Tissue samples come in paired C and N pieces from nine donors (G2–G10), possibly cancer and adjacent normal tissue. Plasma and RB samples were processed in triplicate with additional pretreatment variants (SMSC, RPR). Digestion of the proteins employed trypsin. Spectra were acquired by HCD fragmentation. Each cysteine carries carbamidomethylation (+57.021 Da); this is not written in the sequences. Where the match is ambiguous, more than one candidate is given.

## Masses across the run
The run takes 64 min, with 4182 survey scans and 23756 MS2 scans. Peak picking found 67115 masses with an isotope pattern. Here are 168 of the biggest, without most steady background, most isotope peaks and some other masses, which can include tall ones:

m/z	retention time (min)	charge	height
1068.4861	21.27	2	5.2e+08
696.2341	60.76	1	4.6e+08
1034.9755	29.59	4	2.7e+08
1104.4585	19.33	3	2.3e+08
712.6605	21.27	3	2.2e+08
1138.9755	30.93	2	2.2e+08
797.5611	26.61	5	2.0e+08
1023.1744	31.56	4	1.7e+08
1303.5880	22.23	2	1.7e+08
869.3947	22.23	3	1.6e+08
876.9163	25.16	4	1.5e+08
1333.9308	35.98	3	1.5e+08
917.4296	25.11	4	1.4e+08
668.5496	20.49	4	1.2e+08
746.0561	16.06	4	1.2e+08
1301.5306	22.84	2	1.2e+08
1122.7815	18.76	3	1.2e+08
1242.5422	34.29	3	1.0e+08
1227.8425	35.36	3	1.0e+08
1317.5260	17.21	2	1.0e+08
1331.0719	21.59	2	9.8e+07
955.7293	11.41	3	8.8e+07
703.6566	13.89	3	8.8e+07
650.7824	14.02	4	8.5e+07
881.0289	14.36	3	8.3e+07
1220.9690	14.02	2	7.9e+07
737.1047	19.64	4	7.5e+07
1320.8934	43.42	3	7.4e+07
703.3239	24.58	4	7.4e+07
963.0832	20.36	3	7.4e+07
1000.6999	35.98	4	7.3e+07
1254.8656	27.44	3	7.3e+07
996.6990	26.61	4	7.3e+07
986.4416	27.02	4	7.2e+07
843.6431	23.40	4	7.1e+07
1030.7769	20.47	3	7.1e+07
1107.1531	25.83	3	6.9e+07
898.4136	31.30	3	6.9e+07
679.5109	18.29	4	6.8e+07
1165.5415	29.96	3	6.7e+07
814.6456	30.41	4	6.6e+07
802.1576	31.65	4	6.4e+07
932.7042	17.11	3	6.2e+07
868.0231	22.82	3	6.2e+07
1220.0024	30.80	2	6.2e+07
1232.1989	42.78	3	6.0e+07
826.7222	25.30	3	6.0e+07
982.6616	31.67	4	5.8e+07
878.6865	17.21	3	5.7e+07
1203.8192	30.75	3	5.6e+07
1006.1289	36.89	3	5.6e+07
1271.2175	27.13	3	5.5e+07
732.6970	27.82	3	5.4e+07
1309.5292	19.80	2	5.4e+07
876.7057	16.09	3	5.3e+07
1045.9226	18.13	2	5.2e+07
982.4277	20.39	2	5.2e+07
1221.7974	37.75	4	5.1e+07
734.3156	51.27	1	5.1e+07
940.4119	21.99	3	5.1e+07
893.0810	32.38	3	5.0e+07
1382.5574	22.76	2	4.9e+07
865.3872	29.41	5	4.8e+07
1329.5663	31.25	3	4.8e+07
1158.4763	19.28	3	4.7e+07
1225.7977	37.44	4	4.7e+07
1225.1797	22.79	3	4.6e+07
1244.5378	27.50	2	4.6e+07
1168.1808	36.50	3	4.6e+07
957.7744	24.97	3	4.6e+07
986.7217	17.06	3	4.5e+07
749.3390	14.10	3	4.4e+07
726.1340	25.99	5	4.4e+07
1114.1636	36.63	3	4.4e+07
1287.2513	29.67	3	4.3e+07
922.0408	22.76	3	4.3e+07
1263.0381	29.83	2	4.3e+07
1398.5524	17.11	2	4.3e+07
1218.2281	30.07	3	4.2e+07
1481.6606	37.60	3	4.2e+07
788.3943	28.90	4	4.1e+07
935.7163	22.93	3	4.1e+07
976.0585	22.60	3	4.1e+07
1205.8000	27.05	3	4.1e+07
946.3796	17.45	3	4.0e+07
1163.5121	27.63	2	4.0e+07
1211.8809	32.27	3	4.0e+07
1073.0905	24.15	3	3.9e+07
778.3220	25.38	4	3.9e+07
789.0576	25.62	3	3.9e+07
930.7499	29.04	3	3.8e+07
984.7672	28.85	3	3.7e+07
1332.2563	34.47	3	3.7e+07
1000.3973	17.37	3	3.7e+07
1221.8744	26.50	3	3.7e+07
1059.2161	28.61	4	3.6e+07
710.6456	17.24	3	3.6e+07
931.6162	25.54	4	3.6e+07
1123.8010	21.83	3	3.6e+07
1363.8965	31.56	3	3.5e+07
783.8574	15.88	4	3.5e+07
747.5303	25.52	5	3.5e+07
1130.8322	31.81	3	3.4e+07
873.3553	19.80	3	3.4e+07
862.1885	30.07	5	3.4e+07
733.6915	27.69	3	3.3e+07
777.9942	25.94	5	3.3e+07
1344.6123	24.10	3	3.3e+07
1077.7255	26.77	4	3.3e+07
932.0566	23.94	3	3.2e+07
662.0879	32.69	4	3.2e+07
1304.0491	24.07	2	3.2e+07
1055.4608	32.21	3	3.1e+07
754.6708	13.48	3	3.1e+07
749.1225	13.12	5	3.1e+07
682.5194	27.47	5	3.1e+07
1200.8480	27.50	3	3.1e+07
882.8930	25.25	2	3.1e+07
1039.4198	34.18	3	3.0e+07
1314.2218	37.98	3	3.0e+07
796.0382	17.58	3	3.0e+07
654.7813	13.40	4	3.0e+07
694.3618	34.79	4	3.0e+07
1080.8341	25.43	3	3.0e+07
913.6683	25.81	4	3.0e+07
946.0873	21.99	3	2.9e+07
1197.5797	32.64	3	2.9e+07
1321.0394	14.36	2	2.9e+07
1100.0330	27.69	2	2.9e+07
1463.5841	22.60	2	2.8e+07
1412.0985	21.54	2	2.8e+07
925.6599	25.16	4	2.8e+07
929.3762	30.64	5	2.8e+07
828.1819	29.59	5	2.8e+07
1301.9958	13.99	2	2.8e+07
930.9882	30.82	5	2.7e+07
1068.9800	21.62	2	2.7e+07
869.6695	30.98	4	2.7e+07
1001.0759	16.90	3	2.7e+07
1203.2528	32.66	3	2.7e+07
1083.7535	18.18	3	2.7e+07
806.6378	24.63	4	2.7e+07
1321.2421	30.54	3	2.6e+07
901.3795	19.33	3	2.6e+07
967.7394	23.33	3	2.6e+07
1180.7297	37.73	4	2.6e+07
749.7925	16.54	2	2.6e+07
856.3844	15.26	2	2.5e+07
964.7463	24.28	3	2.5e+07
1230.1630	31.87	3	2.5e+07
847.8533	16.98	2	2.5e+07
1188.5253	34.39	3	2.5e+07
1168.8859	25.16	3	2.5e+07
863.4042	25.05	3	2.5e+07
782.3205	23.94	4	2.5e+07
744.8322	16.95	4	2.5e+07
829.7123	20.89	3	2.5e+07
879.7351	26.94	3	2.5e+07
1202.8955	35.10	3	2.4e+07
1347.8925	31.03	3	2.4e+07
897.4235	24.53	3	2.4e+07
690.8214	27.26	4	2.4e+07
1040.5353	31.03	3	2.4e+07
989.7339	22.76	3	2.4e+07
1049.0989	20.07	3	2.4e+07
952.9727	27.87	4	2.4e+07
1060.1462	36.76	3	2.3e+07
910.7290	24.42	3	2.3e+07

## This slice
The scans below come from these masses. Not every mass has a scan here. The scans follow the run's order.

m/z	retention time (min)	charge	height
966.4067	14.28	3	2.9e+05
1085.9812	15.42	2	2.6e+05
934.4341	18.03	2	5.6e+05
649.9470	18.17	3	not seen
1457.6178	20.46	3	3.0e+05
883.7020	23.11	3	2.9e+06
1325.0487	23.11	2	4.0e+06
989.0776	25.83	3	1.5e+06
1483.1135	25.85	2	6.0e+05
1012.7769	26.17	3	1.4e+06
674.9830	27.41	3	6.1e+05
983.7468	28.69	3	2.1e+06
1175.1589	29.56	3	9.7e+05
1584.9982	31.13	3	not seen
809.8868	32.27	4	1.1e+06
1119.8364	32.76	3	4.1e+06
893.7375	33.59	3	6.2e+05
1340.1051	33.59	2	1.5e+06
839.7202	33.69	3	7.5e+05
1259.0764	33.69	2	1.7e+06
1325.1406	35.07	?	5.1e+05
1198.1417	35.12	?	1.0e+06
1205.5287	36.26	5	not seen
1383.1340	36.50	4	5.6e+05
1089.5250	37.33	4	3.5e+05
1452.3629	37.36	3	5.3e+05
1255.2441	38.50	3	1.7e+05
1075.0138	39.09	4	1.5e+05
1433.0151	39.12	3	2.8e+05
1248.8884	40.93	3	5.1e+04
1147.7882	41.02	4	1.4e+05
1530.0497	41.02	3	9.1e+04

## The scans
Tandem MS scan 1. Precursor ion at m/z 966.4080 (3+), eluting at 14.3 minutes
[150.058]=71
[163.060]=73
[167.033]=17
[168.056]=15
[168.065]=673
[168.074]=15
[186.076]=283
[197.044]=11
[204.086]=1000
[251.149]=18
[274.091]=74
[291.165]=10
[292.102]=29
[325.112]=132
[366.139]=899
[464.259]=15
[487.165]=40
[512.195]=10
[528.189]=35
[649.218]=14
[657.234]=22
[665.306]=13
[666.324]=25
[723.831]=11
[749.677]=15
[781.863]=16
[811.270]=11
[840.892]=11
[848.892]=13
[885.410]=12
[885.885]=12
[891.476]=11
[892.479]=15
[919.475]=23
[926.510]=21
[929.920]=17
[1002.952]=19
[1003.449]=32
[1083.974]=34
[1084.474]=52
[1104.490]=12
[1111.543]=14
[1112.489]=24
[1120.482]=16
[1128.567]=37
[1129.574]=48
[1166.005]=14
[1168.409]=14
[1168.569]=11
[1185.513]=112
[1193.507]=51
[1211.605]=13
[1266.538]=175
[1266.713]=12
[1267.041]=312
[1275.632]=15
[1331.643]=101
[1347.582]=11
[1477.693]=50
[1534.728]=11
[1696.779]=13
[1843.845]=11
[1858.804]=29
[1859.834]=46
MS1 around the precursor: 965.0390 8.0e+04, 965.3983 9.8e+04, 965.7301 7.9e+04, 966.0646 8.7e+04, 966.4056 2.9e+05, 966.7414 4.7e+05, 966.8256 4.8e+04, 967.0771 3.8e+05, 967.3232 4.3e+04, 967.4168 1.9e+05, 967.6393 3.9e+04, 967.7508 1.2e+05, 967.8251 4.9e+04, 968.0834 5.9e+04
Ranked matches:
* IHNVTASDSGK with an N-glycan of about 1769 Da, composition not settled (0.90)
Ions assigned:
y3 291.17
y7 665.31
b2 251.15
b4 464.26
HexNAc-2H2O 168.07
HexNAc-H2O 186.08
HexNAc 204.09
HexHexNAc 366.14
HexHexNAcFuc 512.20
Hex2HexNAc 528.19
Y1^2+ 666.32
Y2+Fuc^2+ 840.89
Y3^2+ 848.89
Y4^2+ 929.92
Y0 1128.57
Y1 1331.64
Y1+Fuc 1477.69
Y2 1534.73
Y3 1696.78
Y4 1858.80
Y0 M+1 1129.57

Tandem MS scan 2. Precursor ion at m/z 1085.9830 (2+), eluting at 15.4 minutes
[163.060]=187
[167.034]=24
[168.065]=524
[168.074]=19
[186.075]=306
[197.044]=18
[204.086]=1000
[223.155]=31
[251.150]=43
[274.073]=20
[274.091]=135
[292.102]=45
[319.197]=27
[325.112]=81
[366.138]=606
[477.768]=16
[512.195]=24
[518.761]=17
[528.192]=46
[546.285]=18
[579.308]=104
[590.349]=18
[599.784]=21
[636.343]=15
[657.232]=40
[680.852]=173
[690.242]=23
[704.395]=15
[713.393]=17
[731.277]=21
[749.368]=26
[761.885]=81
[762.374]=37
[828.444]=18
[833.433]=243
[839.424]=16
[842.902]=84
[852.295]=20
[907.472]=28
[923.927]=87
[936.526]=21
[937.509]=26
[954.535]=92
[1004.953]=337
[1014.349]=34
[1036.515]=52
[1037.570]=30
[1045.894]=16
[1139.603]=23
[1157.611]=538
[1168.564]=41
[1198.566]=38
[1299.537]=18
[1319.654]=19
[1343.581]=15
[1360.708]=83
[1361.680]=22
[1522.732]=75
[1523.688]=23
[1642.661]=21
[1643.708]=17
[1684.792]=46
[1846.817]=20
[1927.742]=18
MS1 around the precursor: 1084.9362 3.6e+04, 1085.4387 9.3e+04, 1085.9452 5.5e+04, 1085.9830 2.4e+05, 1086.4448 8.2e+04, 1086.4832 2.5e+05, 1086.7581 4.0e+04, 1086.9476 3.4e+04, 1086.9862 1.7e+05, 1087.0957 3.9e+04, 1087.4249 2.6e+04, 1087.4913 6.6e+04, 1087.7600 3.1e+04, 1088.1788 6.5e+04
Ranked matches:
* HLNGTITAK, glycosylated (about 1216 Da of glycan, composition uncertain) (0.90)
Ions assigned:
y3 319.20
y6 590.35
y7 704.40
b2 251.15
b6 636.34
a2 223.16
HexNAc-2H2O 168.07
HexNAc-H2O 186.08
HexNAc 204.09
HexHexNAc 366.14
Y0^2+ 477.77
Hex2HexNAc 528.19
Y1^2+ 579.31
Y2^2+ 680.85
Y4^2+ 842.90
Y5^2+ 923.93
Y0 954.54
Y1 1157.61
Y3 1522.73
Y4 1684.79

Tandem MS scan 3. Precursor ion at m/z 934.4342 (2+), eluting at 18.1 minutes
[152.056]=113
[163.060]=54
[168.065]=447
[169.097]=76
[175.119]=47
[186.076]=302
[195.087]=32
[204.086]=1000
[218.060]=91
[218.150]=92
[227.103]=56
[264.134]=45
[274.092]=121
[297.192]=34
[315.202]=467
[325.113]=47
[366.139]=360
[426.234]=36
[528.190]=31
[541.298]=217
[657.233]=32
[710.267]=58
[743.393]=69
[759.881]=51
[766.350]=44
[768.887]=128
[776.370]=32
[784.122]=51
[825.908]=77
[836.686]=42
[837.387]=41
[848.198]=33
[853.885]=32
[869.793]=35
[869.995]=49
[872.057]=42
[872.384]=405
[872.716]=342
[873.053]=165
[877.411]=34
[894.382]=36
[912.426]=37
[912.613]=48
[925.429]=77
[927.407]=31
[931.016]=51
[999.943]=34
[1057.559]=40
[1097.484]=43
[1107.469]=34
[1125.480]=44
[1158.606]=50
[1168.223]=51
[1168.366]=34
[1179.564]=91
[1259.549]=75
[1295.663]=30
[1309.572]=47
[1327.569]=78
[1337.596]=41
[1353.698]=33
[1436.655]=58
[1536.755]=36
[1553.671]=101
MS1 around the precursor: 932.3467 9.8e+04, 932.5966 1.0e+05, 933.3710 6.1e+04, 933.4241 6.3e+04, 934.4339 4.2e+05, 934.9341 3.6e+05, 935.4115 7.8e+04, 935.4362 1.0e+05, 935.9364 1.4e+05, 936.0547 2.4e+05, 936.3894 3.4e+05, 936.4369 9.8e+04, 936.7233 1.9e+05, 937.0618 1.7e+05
Ranked matches:
* GCNPSGHTQSVTTPEPAK (0.99)
Ions assigned:
y2 218.15
y3 315.20
y5 541.30
y7 743.39
y10 1057.56
y11 1158.61
y12 1295.66
y15 1536.76
y15^2+ 768.89
y16^2+ 825.91
b2 218.06
b7 710.27
b11 1125.48
b13 1327.57
b15 1553.67
y3-18 297.19
y4-18 426.23
y15-18^2+ 759.88
b11-18 1107.47
b13-18 1309.57
a11 1097.48
parent-18^2+ 925.43

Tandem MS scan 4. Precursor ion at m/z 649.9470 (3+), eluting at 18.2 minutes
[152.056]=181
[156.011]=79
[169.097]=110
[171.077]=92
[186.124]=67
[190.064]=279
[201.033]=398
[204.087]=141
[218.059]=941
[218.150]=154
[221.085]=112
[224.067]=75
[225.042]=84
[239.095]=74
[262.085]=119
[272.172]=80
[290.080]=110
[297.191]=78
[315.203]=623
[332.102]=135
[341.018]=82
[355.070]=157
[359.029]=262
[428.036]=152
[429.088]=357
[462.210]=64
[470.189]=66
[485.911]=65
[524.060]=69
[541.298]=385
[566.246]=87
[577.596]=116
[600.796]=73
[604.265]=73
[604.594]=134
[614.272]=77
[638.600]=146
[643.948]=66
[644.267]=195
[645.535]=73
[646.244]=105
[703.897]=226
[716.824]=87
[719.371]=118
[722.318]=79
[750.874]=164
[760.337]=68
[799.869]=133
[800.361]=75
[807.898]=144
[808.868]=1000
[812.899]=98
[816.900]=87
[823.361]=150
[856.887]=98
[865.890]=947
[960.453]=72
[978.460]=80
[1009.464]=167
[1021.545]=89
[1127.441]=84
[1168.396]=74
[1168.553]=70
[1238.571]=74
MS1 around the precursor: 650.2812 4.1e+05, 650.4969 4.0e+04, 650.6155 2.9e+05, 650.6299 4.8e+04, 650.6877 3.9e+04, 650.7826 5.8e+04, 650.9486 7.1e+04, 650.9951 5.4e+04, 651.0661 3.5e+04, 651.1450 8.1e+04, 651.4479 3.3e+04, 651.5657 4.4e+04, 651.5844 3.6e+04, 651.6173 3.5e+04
Against scan 3, this peptide measures about 79.97 Da heavier. Shared peaks include that scan's b2, y2, y3 and y5. Shifted by that mass, divided by the ion's charge: scan 3's y7 to 823.36, y11 to 1238.57, y15^2+ to 808.87, y16^2+ to 865.89.
Ranked matches:
* GCNPSGHTQSVTT(ph)PEPAK (0.80)
* GCNPSGHTQSVT(ph)TPEPAK (0.15)
Same sequence; the site is what is uncertain.
Ions assigned, assuming the first:
y2 218.15
y3 315.20
y5 541.30
y6 722.32
y7 823.36
y9 1009.46
y11 1238.57
y13^2+ 716.82
y14^2+ 760.34
y15^2+ 808.87
y16^2+ 865.89
y16^3+ 577.60
b2 218.06
b3 332.10
b9^2+ 470.19
y3-18 297.19
y15-18^2+ 799.87
y15-17^2+ 800.36
y16-98^2+ 816.90
y16-18^2+ 856.89
a2 190.06
parent-18^3+ 643.95
parent-17^3+ 644.27
PA internal 169.10

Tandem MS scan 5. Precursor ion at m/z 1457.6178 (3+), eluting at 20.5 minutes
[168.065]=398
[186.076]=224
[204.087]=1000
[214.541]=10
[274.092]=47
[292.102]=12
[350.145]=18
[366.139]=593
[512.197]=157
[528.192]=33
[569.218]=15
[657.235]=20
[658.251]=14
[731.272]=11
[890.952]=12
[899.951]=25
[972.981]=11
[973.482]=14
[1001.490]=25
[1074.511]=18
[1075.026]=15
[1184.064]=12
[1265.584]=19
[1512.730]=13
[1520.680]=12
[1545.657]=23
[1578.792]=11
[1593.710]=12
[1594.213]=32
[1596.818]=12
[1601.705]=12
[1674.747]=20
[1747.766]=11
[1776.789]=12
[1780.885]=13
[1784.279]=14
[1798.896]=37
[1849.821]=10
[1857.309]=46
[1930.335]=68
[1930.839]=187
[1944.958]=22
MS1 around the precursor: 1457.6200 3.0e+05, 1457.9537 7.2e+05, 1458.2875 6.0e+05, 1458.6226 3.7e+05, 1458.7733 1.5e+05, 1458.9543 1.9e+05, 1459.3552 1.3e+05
Ranked matches: unknown

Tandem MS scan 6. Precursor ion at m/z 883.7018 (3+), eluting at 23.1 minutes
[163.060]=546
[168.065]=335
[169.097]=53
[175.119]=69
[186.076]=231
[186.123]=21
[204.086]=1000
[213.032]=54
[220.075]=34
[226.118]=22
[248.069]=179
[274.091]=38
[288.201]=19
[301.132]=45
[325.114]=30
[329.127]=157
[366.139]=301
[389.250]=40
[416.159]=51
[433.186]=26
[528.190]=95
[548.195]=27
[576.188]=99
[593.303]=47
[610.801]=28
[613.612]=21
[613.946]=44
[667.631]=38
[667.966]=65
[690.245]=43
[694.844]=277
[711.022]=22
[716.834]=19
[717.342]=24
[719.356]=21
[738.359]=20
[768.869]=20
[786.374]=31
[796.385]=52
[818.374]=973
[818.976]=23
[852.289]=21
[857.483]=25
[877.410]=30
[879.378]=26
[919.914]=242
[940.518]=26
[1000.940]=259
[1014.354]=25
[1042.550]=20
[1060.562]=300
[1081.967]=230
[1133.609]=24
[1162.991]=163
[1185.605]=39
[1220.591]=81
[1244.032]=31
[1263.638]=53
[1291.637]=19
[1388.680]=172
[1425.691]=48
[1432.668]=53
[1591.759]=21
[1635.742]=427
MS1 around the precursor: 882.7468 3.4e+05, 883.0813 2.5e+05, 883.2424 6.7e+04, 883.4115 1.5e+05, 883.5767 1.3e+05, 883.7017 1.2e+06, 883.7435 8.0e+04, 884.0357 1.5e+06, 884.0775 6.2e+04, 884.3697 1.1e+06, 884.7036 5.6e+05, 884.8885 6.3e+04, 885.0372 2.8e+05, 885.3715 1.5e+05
Ranked matches:
* SCPACPGSN(HexNAc2Hex5)ITIR (0.90)
Ions assigned:
y1 175.12
y2 288.20
y3 389.25
y8 857.48
y11 1185.61
y11^2+ 593.30
b2 248.07
b4 416.16
b5 576.19
y3-18^2+ 186.12
a2 220.08
a5 548.20
HexNAc-2H2O 168.07
HexNAc-H2O 186.08
HexNAc 204.09
HexHexNAc 366.14
Hex2HexNAc 528.19
Y2^3+ 613.61
Y3^3+ 667.63
Y0^2+ 716.83
Y1^2+ 818.37
Y2^2+ 919.91
Y3^2+ 1000.94
Y4^2+ 1081.97
Y5^2+ 1162.99
Y0 1432.67
Y1 1635.74
PA internal 169.10
CPA internal 329.13
Y2^3+ M+1 613.95
Y3^3+ M+1 667.97
Y0^2+ M+1 717.34

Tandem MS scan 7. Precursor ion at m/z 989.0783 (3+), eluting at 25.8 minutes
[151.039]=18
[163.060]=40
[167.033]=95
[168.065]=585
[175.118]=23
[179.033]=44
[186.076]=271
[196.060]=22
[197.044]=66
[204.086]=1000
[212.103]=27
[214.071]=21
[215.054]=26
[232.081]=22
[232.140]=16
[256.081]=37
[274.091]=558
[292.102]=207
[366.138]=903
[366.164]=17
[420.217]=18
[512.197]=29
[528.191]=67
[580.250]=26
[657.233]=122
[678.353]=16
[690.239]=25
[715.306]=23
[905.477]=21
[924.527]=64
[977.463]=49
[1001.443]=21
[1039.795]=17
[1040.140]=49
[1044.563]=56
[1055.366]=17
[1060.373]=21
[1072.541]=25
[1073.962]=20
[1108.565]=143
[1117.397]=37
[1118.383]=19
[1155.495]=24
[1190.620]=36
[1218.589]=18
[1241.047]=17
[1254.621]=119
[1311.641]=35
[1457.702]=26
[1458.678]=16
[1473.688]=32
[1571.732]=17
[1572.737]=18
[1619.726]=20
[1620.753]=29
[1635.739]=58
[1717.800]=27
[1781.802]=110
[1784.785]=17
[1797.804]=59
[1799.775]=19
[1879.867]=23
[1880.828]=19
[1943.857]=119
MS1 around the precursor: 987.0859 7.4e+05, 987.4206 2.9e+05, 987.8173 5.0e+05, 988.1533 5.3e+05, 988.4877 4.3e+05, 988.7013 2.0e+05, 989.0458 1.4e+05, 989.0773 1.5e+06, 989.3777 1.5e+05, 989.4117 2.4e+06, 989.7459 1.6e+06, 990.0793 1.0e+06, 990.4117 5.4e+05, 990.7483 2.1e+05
Ranked matches:
* N(HexNAc4Hex5Fuc1NeuAc1)ISVM(ox)LGR (0.90)
Ions assigned:
y1 175.12
y2 232.14
y6 678.35
HexNAc-2H2O 168.07
HexNAc-H2O 186.08
HexNAc 204.09
NeuAc-H2O 274.09
NeuAc 292.10
HexHexNAc 366.14
HexHexNAcFuc 512.20
Hex2HexNAc 528.19
HexHexNAcNeuAc 657.23
Y0 905.48
Y1 1108.57
Y1+Fuc 1254.62
Y2 1311.64
Y2+Fuc 1457.70
Y3 1473.69
Y4 1635.74
Y5 1797.80

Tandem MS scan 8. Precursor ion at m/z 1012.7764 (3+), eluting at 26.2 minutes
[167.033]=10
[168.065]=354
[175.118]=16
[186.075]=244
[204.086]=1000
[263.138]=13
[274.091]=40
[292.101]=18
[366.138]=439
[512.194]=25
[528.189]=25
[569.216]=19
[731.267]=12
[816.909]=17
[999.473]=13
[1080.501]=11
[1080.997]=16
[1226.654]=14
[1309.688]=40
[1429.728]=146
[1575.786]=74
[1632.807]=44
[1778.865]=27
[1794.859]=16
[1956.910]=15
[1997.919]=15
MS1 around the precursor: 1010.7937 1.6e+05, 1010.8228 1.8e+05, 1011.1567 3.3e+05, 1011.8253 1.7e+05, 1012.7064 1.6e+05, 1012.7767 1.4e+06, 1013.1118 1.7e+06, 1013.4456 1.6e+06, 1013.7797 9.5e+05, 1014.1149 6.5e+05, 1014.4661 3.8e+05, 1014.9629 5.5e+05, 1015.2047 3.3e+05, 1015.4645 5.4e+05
Ranked matches:
* VYVYALNQTR with an N-glycan of about 1810 Da, composition not settled (0.90)
Ions assigned:
y1 175.12
b2 263.14
HexNAc-2H2O 168.07
HexNAc-H2O 186.08
HexNAc 204.09
HexHexNAc 366.14
HexHexNAcFuc 512.19
Hex2HexNAc 528.19
Y2^2+ 816.91
Y0 1226.65
Y1 1429.73
Y1+Fuc 1575.79
Y2 1632.81
Y2+Fuc 1778.87
Y3 1794.86
Y4 1956.91

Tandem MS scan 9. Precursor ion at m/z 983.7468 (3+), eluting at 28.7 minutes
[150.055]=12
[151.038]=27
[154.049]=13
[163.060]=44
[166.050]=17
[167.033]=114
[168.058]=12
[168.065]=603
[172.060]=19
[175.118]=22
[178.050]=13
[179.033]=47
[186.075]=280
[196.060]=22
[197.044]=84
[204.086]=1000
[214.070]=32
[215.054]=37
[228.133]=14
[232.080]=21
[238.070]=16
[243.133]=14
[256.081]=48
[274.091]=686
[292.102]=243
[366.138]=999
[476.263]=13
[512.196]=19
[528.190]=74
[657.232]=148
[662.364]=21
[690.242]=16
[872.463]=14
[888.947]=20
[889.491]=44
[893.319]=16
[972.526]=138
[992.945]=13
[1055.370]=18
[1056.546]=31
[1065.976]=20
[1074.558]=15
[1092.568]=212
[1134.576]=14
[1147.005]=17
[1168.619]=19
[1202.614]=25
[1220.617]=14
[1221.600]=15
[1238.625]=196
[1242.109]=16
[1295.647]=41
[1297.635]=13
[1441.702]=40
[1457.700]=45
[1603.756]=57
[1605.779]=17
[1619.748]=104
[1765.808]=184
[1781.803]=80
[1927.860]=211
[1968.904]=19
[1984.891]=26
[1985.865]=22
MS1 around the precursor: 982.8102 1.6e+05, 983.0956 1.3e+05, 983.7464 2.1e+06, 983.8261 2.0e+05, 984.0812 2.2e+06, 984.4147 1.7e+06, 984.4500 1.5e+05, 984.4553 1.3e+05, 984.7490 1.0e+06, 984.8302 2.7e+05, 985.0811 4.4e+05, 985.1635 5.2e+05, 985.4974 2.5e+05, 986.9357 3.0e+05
Ranked matches:
* N(HexNAc4Hex5Fuc1NeuAc1)ISVMLGR (0.90)
Ions assigned:
y1 175.12
y4 476.26
y6 662.36
b2 228.13
HexNAc-2H2O 168.07
HexNAc-H2O 186.08
HexNAc 204.09
NeuAc-H2O 274.09
NeuAc 292.10
HexHexNAc 366.14
HexHexNAcFuc 512.20
Hex2HexNAc 528.19
HexHexNAcNeuAc 657.23
Y0 889.49
Y1 1092.57
Y1+Fuc 1238.63
Y2 1295.65
Y2+Fuc 1441.70
Y3 1457.70
Y4 1619.75
Y5 1781.80

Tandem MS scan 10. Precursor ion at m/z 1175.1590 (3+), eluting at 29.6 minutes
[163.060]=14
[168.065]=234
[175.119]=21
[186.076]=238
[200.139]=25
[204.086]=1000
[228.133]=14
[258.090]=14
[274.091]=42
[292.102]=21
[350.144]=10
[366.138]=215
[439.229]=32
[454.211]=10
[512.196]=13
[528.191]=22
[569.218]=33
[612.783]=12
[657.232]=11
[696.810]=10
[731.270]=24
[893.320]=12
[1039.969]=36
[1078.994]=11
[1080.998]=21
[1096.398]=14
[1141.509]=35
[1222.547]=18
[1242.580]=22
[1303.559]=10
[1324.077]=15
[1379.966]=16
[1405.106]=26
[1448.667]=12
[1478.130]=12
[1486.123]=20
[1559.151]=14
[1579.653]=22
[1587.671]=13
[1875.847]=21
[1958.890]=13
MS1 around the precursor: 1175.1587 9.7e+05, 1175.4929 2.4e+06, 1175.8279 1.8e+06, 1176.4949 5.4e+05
Ranked matches:
* NIETFTCDTQNITYR plus an N-glycan near 1648 Da; its composition is open (0.90)
Ions assigned:
y1 175.12
y3 439.23
b2 228.13
a2 200.14
HexNAc-2H2O 168.07
HexNAc-H2O 186.08
HexNAc 204.09
HexHexNAc 366.14
HexHexNAcFuc 512.20
Hex2HexNAc 528.19
Y1^2+ 1039.97
Y2^2+ 1141.51
Y3^2+ 1222.55
Y4^2+ 1303.56
Y0 1875.85

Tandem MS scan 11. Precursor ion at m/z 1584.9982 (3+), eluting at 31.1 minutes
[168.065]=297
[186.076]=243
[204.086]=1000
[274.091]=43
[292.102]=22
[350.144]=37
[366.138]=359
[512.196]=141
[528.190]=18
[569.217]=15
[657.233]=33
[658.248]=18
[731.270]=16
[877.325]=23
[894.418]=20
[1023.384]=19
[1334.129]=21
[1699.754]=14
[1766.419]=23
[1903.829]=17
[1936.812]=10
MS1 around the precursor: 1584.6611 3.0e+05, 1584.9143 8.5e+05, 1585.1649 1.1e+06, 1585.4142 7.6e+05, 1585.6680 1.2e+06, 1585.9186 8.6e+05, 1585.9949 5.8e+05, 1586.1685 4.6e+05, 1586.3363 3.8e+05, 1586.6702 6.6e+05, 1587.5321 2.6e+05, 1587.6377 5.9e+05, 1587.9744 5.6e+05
Ranked matches: unidentified

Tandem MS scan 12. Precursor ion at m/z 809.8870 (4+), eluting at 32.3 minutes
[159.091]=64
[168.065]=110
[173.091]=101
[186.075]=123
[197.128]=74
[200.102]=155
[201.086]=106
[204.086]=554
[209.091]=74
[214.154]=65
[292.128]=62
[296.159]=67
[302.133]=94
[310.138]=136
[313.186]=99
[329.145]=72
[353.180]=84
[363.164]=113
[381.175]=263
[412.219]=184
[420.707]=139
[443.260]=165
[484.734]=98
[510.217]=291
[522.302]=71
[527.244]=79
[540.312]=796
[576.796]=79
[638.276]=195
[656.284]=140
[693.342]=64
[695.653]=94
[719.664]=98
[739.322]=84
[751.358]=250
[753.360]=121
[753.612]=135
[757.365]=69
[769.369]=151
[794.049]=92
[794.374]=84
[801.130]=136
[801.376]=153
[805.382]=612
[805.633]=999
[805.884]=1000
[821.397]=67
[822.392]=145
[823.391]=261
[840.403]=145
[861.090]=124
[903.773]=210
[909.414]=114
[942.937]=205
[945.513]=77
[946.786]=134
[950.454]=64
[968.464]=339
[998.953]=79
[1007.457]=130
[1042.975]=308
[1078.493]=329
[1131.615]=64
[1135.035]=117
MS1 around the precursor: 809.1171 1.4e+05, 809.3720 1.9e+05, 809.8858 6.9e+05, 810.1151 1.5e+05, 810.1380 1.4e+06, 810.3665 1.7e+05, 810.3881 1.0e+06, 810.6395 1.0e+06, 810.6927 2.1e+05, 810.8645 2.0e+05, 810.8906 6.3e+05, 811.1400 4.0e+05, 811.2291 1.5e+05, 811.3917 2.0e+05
Ranked matches:
* EPTAEQLAQIAAENEEDEHSVNYKPPAQK (0.99)
Ions assigned:
y4 443.26
y5 540.31
y8 945.51
y10 1131.62
y14^2+ 821.40
y16^2+ 942.94
y17^2+ 1007.46
y18^2+ 1042.98
y18^3+ 695.65
y19^2+ 1078.49
y20^2+ 1135.04
y22^3+ 823.39
y23^3+ 861.09
y24^3+ 903.77
y25^3+ 946.79
y27^4+ 753.36
b6 656.28
b7 769.37
b8 840.40
b9 968.46
y17-17^2+ 998.95
b2-18 209.09
b3-18 310.14
b4-18 381.18
b5-18 510.22
b6-18 638.28
b7-18 751.36
b8-18 822.39
b9-18 950.45
parent-18^4+ 805.38
parent-17^4+ 805.63
TA internal 173.09
AQ internal 200.10
AE internal 201.09
TAE internal 302.13
QLA internal 313.19
AEQ internal 329.15
PTAEQ internal 527.24
y27^4+ M+1 753.61
parent-17^4+ M+1 805.88

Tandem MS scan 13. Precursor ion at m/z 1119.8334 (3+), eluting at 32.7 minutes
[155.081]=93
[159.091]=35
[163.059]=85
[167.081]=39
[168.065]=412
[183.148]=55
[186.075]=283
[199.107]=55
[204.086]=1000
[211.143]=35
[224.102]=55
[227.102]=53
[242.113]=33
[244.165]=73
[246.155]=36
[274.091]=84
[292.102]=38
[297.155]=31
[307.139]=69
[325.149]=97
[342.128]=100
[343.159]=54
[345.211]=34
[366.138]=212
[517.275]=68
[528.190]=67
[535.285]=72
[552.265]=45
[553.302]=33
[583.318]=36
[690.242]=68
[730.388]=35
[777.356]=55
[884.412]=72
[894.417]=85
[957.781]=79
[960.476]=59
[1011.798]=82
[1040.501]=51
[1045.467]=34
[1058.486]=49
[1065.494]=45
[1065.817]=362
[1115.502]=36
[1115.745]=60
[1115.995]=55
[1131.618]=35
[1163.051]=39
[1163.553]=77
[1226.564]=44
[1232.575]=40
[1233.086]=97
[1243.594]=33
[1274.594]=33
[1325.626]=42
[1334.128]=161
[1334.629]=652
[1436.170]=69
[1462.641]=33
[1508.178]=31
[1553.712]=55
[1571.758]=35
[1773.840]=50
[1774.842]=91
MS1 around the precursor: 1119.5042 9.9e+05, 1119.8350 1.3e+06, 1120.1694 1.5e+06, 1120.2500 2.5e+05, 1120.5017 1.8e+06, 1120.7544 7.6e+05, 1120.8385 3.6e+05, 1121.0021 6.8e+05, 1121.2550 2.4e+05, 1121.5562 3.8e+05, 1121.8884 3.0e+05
Ranked matches: no peptide assigned

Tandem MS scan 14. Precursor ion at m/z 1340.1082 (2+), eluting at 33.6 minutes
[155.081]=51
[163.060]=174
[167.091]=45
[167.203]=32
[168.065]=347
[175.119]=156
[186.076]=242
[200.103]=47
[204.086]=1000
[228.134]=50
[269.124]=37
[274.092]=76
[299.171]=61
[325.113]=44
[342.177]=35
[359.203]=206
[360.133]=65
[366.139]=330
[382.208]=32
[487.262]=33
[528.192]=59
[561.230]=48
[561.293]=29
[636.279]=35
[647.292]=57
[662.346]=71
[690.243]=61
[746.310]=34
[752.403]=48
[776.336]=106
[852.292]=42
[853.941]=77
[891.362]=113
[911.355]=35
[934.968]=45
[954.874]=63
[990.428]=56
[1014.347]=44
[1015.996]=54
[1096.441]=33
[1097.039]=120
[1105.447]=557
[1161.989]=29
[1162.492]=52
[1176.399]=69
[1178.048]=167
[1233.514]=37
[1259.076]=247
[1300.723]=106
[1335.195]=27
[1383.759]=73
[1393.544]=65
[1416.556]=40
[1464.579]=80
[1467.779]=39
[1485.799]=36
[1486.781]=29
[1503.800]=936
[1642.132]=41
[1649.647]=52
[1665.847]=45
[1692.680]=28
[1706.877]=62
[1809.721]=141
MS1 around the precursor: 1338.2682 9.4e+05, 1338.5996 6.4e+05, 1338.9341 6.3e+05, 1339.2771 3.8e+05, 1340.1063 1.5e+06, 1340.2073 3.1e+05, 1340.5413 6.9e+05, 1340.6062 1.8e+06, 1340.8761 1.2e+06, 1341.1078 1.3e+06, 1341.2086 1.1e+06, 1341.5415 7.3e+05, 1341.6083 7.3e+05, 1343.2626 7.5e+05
Ranked matches:
* LNAINITSALDR, glycosylated (about 1378 Da of glycan, composition uncertain) (0.90)
Ions assigned:
y1 175.12
y5 561.29
y6 662.35
b2 228.13
b3 299.17
HexNAc-2H2O 168.07
HexNAc-H2O 186.08
HexNAc 204.09
HexHexNAc 366.14
Hex2HexNAc 528.19
Y1^2+ 752.40
Y2^2+ 853.94
Y3^2+ 934.97
Y4^2+ 1016.00
Y0 1300.72
Y1 1503.80
Y2 1706.88

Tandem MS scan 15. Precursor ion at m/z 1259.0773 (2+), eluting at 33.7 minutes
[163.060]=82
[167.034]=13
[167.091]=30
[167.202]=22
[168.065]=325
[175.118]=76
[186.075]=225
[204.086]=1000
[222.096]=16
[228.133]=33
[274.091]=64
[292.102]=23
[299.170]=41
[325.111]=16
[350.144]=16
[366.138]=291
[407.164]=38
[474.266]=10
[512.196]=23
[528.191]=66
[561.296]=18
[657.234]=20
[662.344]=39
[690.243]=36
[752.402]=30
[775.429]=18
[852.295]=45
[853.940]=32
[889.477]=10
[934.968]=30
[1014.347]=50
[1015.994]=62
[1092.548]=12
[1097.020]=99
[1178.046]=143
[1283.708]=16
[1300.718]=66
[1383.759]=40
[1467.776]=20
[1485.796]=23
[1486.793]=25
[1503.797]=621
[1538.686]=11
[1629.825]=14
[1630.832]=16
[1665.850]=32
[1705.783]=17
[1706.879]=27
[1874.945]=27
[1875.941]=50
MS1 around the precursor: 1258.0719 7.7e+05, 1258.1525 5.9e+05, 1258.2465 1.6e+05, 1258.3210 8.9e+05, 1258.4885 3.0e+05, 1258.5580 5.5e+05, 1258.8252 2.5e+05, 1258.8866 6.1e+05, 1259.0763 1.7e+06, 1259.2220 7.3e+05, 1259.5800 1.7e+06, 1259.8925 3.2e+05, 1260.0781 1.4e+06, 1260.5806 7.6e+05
Ranked matches:
* LNAINITSALDR carrying about 1216 Da of N-glycan of unsettled composition (0.90)
Ions assigned:
y1 175.12
y4 474.27
y5 561.30
y6 662.34
y7 775.43
y8 889.48
b2 228.13
b3 299.17
HexNAc-2H2O 168.07
HexNAc-H2O 186.08
HexNAc 204.09
HexHexNAc 366.14
Hex2HexNAc 528.19
Y1^2+ 752.40
Y2^2+ 853.94
Y3^2+ 934.97
Y4^2+ 1015.99
Y5^2+ 1097.02
Y0 1300.72
Y1 1503.80
Y2 1706.88

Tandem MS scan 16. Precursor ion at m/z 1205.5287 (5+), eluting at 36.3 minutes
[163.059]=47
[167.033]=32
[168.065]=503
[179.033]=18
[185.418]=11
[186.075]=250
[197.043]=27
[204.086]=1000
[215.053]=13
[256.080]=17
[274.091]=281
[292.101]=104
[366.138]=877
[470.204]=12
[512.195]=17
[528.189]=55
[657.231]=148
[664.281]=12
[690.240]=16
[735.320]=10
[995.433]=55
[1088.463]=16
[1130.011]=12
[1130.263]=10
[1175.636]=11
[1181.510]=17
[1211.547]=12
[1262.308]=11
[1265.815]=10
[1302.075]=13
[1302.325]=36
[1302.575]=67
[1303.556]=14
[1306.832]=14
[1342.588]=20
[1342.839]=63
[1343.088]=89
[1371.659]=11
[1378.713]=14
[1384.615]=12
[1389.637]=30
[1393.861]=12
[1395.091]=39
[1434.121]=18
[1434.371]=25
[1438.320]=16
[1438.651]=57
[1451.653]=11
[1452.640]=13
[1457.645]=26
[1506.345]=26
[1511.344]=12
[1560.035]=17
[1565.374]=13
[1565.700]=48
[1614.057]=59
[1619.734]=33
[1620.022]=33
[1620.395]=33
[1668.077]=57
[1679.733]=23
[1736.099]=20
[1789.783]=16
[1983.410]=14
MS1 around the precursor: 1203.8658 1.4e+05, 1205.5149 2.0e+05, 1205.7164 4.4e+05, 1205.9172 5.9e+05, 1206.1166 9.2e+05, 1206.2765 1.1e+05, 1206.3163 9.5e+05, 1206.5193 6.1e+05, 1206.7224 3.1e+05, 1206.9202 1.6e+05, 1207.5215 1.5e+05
Ranked matches:
* KGNTTLNSFVIPSESDVPTHCPSQWWPYAGHCYK carrying about 2060 Da of N-glycan of unsettled composition (0.90)
Ions assigned:
y3 470.20
y5 664.28
y6 735.32
y8 995.43
y9 1181.51
y13 1679.73
y23^2+ 1395.09
b11 1175.64
y26-18^2+ 1565.70
HexNAc-2H2O 168.07
HexNAc-H2O 186.08
HexNAc 204.09
NeuAc-H2O 274.09
NeuAc 292.10
HexHexNAc 366.14
HexHexNAcFuc 512.20
Hex2HexNAc 528.19
HexHexNAcNeuAc 657.23
Y1^3+ 1389.64
Y1+Fuc^3+ 1438.32
Y3^3+ 1511.34
Y1+Fuc^3+ M+1 1438.65

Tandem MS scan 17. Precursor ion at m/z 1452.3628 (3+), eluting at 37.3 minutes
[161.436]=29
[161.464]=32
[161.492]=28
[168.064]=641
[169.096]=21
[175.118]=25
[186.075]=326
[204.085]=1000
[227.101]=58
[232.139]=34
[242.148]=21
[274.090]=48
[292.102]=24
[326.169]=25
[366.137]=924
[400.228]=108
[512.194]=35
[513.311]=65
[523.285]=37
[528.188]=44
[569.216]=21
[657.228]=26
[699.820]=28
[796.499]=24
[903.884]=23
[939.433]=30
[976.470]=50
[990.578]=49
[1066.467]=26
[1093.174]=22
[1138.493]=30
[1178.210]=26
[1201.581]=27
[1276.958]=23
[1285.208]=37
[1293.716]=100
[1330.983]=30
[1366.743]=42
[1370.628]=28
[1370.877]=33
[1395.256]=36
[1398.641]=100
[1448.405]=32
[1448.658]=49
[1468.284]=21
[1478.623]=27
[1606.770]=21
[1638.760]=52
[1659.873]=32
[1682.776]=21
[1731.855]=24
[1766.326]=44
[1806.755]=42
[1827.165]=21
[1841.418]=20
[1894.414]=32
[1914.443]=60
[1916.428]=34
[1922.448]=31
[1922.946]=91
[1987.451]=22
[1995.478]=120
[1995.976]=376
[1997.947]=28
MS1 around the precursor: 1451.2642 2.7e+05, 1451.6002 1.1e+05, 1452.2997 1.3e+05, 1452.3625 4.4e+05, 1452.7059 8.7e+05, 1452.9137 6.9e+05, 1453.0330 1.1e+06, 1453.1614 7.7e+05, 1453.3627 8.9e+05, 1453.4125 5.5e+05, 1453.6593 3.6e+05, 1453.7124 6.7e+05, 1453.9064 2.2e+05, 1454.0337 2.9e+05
Ranked matches:
* QLINALQINNTAVGHALVLPAGR with an N-glycan of about 1972 Da, composition not settled (0.90)
Ions assigned:
y1 175.12
y2 232.14
y4 400.23
y5 513.31
y8 796.50
y10 990.58
b2 242.15
b5-17 523.29
HexNAc-2H2O 168.06
HexNAc-H2O 186.08
HexNAc 204.09
HexHexNAc 366.14
HexHexNAcFuc 512.19
Hex2HexNAc 528.19
Y1^2+ 1293.72
Y1+Fuc^2+ 1366.74
Y2^2+ 1395.26
Y2+Fuc^2+ 1468.28
PA internal 169.10

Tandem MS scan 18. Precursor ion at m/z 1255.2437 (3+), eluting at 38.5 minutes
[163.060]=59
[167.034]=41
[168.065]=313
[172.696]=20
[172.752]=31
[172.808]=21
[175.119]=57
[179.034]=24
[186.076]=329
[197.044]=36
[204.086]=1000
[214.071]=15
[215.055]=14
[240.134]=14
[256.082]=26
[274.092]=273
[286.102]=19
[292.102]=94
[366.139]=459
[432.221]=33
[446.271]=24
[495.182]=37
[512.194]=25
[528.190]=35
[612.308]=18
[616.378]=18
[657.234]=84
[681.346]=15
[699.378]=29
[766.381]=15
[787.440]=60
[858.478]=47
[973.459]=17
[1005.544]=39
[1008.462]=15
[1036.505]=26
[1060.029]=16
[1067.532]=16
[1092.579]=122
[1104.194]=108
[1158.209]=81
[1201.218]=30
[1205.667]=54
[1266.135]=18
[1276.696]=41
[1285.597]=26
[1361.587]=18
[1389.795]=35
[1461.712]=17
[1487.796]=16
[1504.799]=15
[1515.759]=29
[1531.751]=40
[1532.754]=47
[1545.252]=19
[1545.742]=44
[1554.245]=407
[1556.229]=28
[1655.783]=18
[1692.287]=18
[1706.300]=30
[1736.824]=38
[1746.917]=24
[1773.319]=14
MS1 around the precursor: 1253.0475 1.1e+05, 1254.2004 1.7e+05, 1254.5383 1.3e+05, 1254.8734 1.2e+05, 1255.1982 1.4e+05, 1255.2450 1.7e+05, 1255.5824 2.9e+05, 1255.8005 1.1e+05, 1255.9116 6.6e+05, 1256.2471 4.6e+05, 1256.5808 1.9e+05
Ranked matches:
* ADEATTQKQSGEDNQDLAISFAGNGLSALR, carrying O-linked sugar of composition HexNAc1Hex1NeuAc1 (+656.228 Da) at an undetermined site (0.90)
Ions assigned:
y1 175.12
y4 446.27
y6 616.38
y8 787.44
y9 858.48
y10 1005.54
y11 1092.58
y12 1205.67
y13 1276.70
y14 1389.80
y15 1504.80
y17 1746.92
b9 973.46
b13 1361.59
b19^2+ 1008.46
y15-17 1487.80
HexNAc-2H2O 168.07
HexNAc-H2O 186.08
HexNAc 204.09
NeuAc-H2O 274.09
NeuAc 292.10
HexHexNAc 366.14
HexHexNAcNeuAc 657.23
Y0^3+ 1036.51
Y1^3+ 1104.19
Y0^2+ 1554.25
Y1^2+ 1655.78

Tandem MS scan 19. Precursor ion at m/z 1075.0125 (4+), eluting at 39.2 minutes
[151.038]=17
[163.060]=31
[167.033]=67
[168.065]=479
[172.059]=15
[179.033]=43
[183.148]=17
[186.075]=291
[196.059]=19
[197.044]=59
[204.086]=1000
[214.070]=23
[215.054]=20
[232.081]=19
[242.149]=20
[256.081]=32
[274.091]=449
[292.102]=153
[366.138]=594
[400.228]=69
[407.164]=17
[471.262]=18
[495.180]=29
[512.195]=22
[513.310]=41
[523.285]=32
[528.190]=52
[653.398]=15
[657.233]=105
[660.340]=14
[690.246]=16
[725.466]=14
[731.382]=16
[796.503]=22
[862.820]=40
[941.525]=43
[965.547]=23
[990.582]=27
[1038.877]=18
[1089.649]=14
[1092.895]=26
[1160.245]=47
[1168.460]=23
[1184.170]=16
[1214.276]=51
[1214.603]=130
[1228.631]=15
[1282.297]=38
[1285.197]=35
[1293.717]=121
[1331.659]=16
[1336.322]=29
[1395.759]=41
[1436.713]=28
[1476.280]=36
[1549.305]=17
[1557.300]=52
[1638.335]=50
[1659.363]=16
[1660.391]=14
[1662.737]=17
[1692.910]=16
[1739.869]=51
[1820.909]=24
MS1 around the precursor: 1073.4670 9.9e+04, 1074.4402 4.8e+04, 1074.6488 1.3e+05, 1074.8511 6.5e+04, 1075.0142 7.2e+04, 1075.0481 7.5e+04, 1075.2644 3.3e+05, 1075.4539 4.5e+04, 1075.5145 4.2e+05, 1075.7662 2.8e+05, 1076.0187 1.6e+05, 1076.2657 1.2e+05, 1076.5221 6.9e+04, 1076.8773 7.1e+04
Ranked matches:
* QLINALQINNTAVGHALVLPAGR with an N-glycan of about 1914 Da, composition not settled (0.90)
Ions assigned:
y4 400.23
y5 513.31
y7 725.47
y8 796.50
y10 990.58
y11 1089.65
b2 242.15
b6 653.40
b5-17 523.29
HexNAc-2H2O 168.07
HexNAc-H2O 186.08
HexNAc 204.09
NeuAc-H2O 274.09
NeuAc 292.10
HexHexNAc 366.14
Hex2HexNAc 528.19
HexHexNAcNeuAc 657.23
Y1^3+ 862.82
Y1^2+ 1293.72
Y3^2+ 1476.28
Y4^2+ 1557.30
Y5^2+ 1638.34

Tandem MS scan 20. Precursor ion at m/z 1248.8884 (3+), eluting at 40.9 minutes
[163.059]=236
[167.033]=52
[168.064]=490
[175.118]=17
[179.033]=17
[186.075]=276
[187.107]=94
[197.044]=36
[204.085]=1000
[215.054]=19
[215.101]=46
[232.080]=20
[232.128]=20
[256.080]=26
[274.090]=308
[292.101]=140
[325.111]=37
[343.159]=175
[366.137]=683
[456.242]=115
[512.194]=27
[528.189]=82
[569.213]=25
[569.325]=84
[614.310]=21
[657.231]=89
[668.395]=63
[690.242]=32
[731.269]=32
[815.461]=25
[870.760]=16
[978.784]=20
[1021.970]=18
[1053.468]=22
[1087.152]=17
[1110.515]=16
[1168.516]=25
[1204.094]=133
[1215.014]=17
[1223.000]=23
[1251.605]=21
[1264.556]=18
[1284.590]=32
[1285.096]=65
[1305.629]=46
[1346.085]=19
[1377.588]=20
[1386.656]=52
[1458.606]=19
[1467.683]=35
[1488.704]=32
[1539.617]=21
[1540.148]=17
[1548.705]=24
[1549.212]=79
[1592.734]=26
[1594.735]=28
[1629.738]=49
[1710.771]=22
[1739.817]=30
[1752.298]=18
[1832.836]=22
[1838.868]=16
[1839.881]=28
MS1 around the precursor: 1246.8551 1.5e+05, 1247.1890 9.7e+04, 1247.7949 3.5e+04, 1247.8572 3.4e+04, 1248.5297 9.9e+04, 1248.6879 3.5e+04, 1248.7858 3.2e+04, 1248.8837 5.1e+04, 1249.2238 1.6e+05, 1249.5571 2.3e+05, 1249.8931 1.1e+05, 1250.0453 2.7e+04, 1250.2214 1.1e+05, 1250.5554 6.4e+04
Ranked matches:
* DVQIIVFPEDGIHGFNFTR plus an N-glycan near 1541 Da; its composition is open (0.90)
Ions assigned:
y1 175.12
b2 215.10
b3 343.16
b4 456.24
b5 569.33
b6 668.40
b7 815.46
a2 187.11
HexNAc-2H2O 168.06
HexNAc-H2O 186.08
HexNAc 204.09
HexHexNAc 366.14
Hex2HexNAc 528.19
Y2^3+ 870.76
Y4^3+ 978.78
Y1^2+ 1204.09
Y2^2+ 1305.63
Y3^2+ 1386.66
Y4^2+ 1467.68
Y5^2+ 1548.71
Y5^2+ M+1 1549.21

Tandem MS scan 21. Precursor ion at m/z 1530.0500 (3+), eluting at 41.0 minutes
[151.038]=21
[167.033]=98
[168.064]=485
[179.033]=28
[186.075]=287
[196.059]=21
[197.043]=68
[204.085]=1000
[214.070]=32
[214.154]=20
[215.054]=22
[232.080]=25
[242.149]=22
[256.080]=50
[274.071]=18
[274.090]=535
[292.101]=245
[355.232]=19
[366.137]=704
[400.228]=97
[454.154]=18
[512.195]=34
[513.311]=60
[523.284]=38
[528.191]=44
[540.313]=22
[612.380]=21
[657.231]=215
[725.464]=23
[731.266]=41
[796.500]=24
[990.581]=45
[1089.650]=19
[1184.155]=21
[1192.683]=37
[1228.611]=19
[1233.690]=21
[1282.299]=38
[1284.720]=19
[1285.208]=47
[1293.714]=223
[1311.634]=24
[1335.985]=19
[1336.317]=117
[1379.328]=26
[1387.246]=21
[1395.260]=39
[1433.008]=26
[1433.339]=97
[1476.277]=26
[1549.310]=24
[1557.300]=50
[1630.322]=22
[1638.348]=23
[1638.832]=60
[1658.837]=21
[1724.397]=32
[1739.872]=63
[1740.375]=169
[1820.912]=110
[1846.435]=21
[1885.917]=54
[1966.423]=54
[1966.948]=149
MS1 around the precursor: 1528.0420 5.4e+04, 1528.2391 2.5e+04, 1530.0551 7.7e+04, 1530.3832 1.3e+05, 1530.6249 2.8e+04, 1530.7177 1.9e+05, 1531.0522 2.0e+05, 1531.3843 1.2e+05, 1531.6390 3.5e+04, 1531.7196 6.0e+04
Ranked matches:
* QLINALQINNTAVGHALVLPAGR, glycosylated (about 2205 Da of glycan, composition uncertain) (0.90)
Ions assigned:
y4 400.23
y5 513.31
y6 612.38
y7 725.46
y8 796.50
y10 990.58
y11 1089.65
b2 242.15
b3 355.23
b5 540.31
b5-17 523.28
a2 214.15
HexNAc-2H2O 168.06
HexNAc-H2O 186.08
HexNAc 204.09
NeuAc-H2O 274.09
NeuAc 292.10
HexHexNAc 366.14
Hex2HexNAc 528.19
HexHexNAcNeuAc 657.23
Y1^2+ 1293.71
Y2^2+ 1395.26
Y3^2+ 1476.28
Y4^2+ 1557.30
Y5^2+ 1638.35

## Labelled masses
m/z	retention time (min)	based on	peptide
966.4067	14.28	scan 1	IHNVTASDSGK carrying about 1769 Da of N-glycan of unsettled composition
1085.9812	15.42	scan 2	HLNGTITAK carrying about 1216 Da of N-glycan of unsettled composition
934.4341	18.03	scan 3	GCNPSGHTQSVTTPEPAK
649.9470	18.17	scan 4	GCNPSGHTQSVTT(ph)PEPAK (site uncertain)
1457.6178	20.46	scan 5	unknown
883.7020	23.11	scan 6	SCPACPGSN(HexNAc2Hex5)ITIR
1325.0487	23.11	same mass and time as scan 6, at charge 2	SCPACPGSN(HexNAc2Hex5)ITIR
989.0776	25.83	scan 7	N(HexNAc4Hex5Fuc1NeuAc1)ISVM(ox)LGR
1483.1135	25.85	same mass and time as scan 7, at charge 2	N(HexNAc4Hex5Fuc1NeuAc1)ISVM(ox)LGR
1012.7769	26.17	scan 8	VYVYALNQTR plus an N-glycan near 1810 Da; its composition is open
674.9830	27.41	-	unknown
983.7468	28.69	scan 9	N(HexNAc4Hex5Fuc1NeuAc1)ISVMLGR
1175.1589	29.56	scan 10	NIETFTCDTQNITYR with an N-glycan of about 1648 Da, composition not settled
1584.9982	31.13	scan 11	unknown
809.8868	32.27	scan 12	EPTAEQLAQIAAENEEDEHSVNYKPPAQK
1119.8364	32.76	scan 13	unknown
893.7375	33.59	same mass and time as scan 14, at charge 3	LNAINITSALDR, glycosylated (about 1378 Da of glycan, composition uncertain)
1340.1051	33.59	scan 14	LNAINITSALDR plus an N-glycan near 1378 Da; its composition is open
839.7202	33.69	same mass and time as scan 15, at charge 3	LNAINITSALDR carrying about 1216 Da of N-glycan of unsettled composition
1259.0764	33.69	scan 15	LNAINITSALDR carrying about 1216 Da of N-glycan of unsettled composition
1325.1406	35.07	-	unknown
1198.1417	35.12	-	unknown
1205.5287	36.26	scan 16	KGNTTLNSFVIPSESDVPTHCPSQWWPYAGHCYK with an N-glycan of about 2060 Da, composition not settled
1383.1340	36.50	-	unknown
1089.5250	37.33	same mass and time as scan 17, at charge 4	QLINALQINNTAVGHALVLPAGR, glycosylated (about 1972 Da of glycan, composition uncertain)
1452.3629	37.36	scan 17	QLINALQINNTAVGHALVLPAGR plus an N-glycan near 1972 Da; its composition is open
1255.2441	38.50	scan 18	ADEATTQKQSGEDNQDLAISFAGNGLSALR plus O-linked sugar of composition HexNAc1Hex1NeuAc1 (+656.228 Da), site not determined
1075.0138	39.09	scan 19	QLINALQINNTAVGHALVLPAGR carrying about 1914 Da of N-glycan of unsettled composition
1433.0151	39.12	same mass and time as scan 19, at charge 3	QLINALQINNTAVGHALVLPAGR with an N-glycan of about 1914 Da, composition not settled
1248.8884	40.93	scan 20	DVQIIVFPEDGIHGFNFTR plus an N-glycan near 1541 Da; its composition is open
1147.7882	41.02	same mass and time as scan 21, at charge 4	QLINALQINNTAVGHALVLPAGR, glycosylated (about 2205 Da of glycan, composition uncertain)
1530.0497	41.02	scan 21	QLINALQINNTAVGHALVLPAGR, glycosylated (about 2205 Da of glycan, composition uncertain)